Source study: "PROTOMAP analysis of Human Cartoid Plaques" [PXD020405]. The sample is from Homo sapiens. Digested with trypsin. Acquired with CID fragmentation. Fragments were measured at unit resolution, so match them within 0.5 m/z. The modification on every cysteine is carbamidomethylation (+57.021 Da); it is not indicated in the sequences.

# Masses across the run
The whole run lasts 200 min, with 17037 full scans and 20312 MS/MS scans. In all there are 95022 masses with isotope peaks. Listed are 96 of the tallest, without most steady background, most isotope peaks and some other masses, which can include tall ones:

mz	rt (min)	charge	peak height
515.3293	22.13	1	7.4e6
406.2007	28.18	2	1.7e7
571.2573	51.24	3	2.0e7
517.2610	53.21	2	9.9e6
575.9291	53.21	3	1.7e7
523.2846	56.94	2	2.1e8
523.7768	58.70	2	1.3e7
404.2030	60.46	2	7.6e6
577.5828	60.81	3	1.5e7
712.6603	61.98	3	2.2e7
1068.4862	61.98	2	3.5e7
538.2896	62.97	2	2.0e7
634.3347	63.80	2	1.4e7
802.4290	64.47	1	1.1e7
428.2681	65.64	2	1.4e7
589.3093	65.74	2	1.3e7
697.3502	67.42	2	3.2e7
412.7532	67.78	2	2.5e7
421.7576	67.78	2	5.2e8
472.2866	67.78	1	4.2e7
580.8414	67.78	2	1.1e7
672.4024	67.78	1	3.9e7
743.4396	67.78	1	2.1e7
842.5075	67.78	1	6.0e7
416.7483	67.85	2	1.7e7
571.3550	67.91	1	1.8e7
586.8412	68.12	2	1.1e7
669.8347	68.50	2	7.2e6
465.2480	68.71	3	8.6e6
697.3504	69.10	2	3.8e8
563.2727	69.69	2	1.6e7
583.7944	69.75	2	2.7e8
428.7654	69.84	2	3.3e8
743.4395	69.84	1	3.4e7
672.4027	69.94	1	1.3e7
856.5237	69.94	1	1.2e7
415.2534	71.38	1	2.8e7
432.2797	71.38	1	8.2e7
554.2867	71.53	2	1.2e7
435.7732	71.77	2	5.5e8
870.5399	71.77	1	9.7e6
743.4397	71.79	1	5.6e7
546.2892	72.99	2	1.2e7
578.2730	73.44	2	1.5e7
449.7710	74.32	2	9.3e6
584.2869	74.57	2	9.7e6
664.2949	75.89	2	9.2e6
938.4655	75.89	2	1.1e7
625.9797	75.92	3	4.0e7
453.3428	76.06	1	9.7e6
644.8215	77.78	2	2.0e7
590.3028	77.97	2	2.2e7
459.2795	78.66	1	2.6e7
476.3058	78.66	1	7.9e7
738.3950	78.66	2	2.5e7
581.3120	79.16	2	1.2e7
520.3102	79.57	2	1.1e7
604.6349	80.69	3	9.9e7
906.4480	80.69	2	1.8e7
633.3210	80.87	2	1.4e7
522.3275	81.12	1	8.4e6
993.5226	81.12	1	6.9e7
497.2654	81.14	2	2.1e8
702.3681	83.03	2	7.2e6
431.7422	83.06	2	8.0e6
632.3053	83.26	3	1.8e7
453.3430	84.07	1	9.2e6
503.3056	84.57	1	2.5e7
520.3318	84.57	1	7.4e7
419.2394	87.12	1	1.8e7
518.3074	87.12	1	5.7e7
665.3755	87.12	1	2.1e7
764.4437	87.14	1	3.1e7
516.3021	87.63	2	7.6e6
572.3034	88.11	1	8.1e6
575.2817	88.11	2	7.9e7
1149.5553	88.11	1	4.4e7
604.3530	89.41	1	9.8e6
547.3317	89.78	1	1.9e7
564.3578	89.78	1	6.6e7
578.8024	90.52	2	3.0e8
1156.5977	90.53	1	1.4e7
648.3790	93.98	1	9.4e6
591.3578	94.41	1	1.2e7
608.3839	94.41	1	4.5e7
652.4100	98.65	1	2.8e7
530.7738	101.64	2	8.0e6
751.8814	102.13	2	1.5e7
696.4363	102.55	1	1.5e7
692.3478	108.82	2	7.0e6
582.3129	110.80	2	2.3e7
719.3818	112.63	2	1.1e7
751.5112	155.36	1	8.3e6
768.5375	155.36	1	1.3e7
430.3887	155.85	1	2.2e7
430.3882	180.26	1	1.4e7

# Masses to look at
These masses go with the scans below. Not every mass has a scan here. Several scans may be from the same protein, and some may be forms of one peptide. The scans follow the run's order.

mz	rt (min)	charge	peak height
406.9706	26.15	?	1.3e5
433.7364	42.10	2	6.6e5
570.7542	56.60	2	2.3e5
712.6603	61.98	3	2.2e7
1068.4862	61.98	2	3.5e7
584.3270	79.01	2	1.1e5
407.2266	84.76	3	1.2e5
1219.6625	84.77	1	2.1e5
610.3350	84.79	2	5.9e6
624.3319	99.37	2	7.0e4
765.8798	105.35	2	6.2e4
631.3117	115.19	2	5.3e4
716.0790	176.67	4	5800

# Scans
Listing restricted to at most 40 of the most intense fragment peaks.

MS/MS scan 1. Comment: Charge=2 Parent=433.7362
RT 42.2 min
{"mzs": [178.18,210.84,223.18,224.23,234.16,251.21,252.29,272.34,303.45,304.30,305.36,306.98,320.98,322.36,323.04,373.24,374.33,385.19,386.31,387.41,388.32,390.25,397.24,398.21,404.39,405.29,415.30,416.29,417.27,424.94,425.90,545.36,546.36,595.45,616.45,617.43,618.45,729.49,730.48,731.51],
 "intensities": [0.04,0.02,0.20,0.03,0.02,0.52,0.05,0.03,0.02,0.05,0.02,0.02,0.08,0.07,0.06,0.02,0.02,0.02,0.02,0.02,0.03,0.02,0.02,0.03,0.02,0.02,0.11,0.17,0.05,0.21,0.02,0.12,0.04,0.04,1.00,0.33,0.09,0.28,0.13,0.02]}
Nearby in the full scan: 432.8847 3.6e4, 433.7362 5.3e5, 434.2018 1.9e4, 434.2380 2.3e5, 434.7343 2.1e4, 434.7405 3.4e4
Fragment assignments: 272.34 (y2), 545.36 (y4), 616.45 (y5), 729.49 (y6), 251.21 (b2), 322.36 (b3), 595.45 (b5), 304.30 (b3-18), 223.18 (a2), 424.94 (p-18(2+)), 546.36 (y4 isotope), 617.43 (y5 isotope), 730.48 (y6 isotope)
Best match: HLACLPR
How sure: 0.99

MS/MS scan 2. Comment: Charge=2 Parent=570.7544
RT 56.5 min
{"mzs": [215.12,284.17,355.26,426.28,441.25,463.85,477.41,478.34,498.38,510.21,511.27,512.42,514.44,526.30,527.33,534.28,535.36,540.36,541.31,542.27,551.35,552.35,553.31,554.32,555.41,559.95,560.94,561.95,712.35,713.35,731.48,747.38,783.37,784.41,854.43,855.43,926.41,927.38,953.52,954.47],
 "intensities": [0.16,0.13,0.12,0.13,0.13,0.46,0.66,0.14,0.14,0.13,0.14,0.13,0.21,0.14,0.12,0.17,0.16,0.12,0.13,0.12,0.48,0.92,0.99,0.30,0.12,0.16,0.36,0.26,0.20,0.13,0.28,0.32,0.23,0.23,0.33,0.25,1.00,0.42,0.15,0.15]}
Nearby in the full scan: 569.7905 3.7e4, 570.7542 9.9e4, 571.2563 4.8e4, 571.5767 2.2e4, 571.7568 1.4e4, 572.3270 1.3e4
Fragment assignments: none made
Best match: unidentified

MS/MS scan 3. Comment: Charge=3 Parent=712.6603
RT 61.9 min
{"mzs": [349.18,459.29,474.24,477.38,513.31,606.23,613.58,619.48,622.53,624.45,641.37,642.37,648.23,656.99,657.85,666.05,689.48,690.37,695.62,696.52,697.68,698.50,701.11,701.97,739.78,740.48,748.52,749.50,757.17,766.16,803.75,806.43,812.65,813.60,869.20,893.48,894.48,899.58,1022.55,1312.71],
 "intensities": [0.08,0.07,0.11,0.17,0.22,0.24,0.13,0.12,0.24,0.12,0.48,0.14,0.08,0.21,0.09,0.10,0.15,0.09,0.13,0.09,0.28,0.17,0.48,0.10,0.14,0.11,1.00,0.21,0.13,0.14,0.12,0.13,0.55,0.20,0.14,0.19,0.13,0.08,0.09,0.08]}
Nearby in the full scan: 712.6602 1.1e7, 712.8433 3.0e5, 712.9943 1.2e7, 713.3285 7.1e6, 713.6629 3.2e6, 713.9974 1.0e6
Fragment assignments: 349.18 (y3), 477.38 (y4), 606.23 (y5), 806.43 (y7), 893.48 (y8), 1022.55 (y9), 619.48 (y11(2+)), 748.52 (y14(2+)), 812.65 (y15(2+)), 869.20 (y16(2+)), 513.31 (b5), 641.37 (b6), 899.58 (b9), 622.53 (b12(2+)), 666.05 (b13(2+)), 766.16 (b15(2+)), 459.29 (y4-18), 1312.71 (b13-18), 656.99 (b13-18(2+)), 642.37 (b6 isotope)
Best match: VDNALQSGNSQESVTEQDSK
How sure: 0.99

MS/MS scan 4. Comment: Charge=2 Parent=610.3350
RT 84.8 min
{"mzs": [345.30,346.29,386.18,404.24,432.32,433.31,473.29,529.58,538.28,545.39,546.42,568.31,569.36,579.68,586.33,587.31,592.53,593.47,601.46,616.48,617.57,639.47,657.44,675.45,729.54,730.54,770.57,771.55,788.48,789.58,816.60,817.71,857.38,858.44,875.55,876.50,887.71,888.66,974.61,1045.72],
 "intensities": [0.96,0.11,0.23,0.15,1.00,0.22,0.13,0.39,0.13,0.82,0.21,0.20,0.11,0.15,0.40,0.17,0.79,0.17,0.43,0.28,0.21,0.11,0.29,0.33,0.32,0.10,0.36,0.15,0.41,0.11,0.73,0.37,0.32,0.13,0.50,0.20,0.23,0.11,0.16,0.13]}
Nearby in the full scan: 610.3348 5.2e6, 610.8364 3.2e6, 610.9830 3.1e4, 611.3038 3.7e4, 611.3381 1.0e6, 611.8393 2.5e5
Fragment assignments: 345.30 (y3), 432.32 (y4), 545.39 (y5), 616.48 (y6), 729.54 (y7), 816.60 (y8), 887.71 (y9), 974.61 (y10), 404.24 (b5), 675.45 (b8), 788.48 (b9), 875.55 (b10), 1045.72 (b12), 386.18 (b5-18), 473.29 (b6-18), 586.33 (b7-18), 657.44 (b8-18), 601.46 (p-18(2+)), 433.31 (y4 isotope), 546.42 (y5 isotope), 587.31 (b7-18 isotope), 730.54 (y7 isotope), 789.58 (b9 isotope), 817.71 (y8 isotope), 876.50 (b10 isotope), 888.66 (y9 isotope)
Best match: SGTSASLAISGLR
How sure: 0.99

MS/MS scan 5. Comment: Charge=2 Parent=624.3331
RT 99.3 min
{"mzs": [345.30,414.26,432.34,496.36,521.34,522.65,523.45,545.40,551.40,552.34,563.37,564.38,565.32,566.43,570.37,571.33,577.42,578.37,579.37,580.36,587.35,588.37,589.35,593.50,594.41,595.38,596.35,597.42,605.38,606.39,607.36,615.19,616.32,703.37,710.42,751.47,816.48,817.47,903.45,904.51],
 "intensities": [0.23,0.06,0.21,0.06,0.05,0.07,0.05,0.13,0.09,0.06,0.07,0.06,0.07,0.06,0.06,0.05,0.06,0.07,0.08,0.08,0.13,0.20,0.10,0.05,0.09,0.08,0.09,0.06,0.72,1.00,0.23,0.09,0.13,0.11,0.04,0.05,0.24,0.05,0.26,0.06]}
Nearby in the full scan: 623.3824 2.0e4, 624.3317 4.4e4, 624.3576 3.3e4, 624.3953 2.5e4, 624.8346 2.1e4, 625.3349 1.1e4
Fragment assignments: 345.30 (y3), 432.34 (y4), 545.40 (y5), 703.37 (b8), 903.45 (b10), 816.48 (b9 or y8), 615.19 (p-18(2+)), 904.51 (b10 isotope)
Best match: SGTS(fo)ASLAISGLR
How sure: 0.35
Close rivals: (fo)-SGTSASLAISGLR (confidence 0.20); SGT(fo)SASLAISGLR (confidence 0.15); SGTSAS(fo)LAISGLR (confidence 0.10); none of these (confidence 0.20)

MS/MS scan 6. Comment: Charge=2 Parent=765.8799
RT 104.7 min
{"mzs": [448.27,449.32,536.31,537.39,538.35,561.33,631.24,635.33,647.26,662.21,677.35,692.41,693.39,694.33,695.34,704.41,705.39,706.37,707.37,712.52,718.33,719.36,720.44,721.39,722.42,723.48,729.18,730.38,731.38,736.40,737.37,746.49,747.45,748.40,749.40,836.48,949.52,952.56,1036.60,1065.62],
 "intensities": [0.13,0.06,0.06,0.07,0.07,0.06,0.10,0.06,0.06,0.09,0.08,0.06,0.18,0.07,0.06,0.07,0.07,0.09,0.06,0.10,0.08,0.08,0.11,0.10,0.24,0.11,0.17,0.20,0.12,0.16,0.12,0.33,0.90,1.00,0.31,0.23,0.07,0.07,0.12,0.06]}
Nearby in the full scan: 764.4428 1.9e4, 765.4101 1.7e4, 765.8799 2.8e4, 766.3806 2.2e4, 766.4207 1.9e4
Fragment assignments: 448.27 (y4), 561.33 (y5), 749.40 (y7), 836.48 (y8), 949.52 (y9), 1036.60 (y10), 677.35 (b6-18)
Best match: (fo)-DSTYSLSSTLTLSK
How sure: 0.60
Close rivals: DS(fo)TYSLSSTLTLSK (confidence 0.15); DST(fo)YSLSSTLTLSK (confidence 0.05); none of these (confidence 0.20)

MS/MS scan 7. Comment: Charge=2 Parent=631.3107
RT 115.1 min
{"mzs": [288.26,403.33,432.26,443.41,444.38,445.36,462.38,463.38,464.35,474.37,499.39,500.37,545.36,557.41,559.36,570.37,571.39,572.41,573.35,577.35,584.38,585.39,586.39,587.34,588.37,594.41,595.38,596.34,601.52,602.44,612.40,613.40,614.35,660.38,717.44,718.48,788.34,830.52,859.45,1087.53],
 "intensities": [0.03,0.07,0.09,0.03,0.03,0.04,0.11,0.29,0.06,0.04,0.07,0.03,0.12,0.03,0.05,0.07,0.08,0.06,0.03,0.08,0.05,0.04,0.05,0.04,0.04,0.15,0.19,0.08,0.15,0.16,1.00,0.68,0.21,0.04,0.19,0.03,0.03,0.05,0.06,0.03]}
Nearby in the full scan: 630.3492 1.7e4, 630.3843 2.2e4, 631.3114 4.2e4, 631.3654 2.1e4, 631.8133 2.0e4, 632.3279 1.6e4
Fragment assignments: 288.26 (y2), 403.33 (y3), 474.37 (y4), 660.38 (y6), 830.52 (y8), 432.26 (b4), 602.44 (b6), 788.34 (b8), 859.45 (b9), 1087.53 (b11), 584.38 (b6-18), 545.36 (b5 or y5), 717.44 (y7 or b7)
Best match: (fo)-GFQALGDAADIR
How sure: 0.90

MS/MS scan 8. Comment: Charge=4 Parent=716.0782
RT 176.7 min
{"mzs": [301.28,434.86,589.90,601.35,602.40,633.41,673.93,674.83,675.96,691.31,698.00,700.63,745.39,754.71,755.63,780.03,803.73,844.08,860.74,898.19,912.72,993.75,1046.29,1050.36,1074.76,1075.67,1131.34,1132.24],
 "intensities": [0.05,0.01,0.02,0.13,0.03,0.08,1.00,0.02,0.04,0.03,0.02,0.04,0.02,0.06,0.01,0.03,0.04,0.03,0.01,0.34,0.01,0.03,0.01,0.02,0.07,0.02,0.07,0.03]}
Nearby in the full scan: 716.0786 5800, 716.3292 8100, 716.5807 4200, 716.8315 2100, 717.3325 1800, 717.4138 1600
Fragment assignments: none made
Best match: none found

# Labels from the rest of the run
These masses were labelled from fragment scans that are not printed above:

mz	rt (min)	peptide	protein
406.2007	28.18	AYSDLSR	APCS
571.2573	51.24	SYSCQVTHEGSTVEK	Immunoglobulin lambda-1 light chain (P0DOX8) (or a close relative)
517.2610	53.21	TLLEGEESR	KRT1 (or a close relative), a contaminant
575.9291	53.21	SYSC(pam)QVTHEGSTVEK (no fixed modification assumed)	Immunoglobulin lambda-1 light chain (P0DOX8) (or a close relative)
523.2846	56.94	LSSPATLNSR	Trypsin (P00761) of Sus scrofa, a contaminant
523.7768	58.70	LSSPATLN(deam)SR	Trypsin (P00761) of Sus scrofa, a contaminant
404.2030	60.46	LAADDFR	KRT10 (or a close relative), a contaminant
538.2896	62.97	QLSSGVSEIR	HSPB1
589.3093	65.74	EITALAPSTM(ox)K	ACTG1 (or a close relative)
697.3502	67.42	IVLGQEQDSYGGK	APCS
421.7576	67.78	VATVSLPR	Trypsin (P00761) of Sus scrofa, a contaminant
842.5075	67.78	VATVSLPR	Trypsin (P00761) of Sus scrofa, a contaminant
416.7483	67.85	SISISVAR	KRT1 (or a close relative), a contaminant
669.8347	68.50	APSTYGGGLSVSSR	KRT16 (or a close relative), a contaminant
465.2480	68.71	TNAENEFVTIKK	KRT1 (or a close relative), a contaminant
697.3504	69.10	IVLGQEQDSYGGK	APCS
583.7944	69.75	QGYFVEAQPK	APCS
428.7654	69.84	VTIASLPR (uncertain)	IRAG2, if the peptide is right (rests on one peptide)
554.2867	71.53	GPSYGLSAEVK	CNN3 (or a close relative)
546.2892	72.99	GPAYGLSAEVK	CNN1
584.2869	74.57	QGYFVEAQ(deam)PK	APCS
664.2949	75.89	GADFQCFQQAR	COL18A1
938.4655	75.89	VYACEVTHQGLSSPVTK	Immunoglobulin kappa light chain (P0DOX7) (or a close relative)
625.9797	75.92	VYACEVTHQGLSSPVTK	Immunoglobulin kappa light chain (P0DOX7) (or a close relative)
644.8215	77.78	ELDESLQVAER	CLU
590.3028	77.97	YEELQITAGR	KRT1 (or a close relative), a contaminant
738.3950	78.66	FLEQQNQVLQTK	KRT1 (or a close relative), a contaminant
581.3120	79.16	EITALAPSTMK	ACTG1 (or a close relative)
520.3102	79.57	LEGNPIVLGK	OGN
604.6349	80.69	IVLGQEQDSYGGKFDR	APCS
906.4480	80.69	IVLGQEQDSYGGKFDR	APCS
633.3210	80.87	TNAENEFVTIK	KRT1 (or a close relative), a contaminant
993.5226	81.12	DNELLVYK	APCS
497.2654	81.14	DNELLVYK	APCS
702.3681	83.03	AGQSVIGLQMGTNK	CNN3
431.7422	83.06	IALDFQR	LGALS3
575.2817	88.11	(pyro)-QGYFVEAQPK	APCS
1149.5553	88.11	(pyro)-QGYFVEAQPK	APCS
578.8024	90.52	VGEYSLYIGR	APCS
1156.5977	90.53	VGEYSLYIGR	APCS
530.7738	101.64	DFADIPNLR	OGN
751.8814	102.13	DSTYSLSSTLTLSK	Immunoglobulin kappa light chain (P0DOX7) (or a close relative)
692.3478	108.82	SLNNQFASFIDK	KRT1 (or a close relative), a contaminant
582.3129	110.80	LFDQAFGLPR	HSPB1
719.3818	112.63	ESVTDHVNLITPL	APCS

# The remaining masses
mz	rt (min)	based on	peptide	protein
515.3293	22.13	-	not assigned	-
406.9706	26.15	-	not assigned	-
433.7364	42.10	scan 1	HLACLPR	TIMP1
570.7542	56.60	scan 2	not assigned	-
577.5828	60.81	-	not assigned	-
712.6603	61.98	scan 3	VDNALQSGNSQESVTEQDSK	Immunoglobulin kappa light chain (P0DOX7) (or a close relative)
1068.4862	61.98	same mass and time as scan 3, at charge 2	VDNALQSGNSQESVTEQDSK	Immunoglobulin kappa light chain (P0DOX7) (or a close relative)
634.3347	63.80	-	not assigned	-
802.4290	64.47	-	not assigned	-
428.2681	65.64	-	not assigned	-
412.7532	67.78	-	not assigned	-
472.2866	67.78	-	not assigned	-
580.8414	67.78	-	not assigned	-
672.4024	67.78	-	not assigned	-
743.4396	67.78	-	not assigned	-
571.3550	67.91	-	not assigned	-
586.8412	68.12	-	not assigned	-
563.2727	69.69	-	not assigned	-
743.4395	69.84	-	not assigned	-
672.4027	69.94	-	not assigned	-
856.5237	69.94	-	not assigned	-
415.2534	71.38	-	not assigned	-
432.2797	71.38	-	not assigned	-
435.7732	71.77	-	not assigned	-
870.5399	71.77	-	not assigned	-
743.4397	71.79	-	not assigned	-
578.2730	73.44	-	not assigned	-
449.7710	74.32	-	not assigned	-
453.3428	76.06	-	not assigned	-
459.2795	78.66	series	likely an ethoxylated polymer, in a series with steps of C2H4O	-
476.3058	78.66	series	likely an ethoxylated polymer, in a series with steps of C2H4O	-
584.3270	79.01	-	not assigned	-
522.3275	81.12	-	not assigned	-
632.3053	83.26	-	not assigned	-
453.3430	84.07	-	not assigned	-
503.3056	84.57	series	likely an ethoxylated polymer, in a series with steps of C2H4O	-
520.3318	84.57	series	likely an ethoxylated polymer, in a series with steps of C2H4O	-
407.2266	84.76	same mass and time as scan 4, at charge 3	SGTSASLAISGLR	IGLV1-47
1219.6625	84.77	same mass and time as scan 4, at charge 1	SGTSASLAISGLR	IGLV1-47
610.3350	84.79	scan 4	SGTSASLAISGLR	IGLV1-47
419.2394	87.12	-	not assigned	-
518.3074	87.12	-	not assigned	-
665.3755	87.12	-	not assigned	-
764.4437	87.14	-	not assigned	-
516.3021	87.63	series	likely an ethoxylated polymer, in a series with steps of C2H4O	-
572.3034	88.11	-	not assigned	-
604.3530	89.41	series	likely an ethoxylated polymer, in a series with steps of C2H4O	-
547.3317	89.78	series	likely an ethoxylated polymer, in a series with steps of C2H4O	-
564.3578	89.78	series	likely an ethoxylated polymer, in a series with steps of C2H4O	-
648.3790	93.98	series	likely an ethoxylated polymer, in a series with steps of C2H4O	-
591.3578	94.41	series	likely an ethoxylated polymer, in a series with steps of C2H4O	-
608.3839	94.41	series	likely an ethoxylated polymer, in a series with steps of C2H4O	-
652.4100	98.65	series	likely an ethoxylated polymer, in a series with steps of C2H4O	-
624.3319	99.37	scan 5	SGTS(fo)ASLAISGLR (only a guess)	IGLV1-47, if the peptide is right
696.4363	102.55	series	likely an ethoxylated polymer, in a series with steps of C2H4O	-
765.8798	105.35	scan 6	(fo)-DSTYSLSSTLTLSK (site uncertain)	Immunoglobulin kappa light chain (P0DOX7) (or a close relative)
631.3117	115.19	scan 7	(fo)-GFQALGDAADIR	TIMP1
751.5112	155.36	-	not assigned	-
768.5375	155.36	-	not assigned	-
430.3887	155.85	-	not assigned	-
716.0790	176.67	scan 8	not assigned	-
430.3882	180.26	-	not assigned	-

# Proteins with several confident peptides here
- Scans 1 and 7: 2 peptides of Metalloproteinase inhibitor 1 (TIMP1, P01033). These scans cover residues 71-82 and 186-192 of its 207 residues.
- Scans 3 and 6: 2 peptides of Immunoglobulin kappa light chain (P0DOX7). These scans cover residues 150-183 of its 214 residues. Each could also come from a close relative.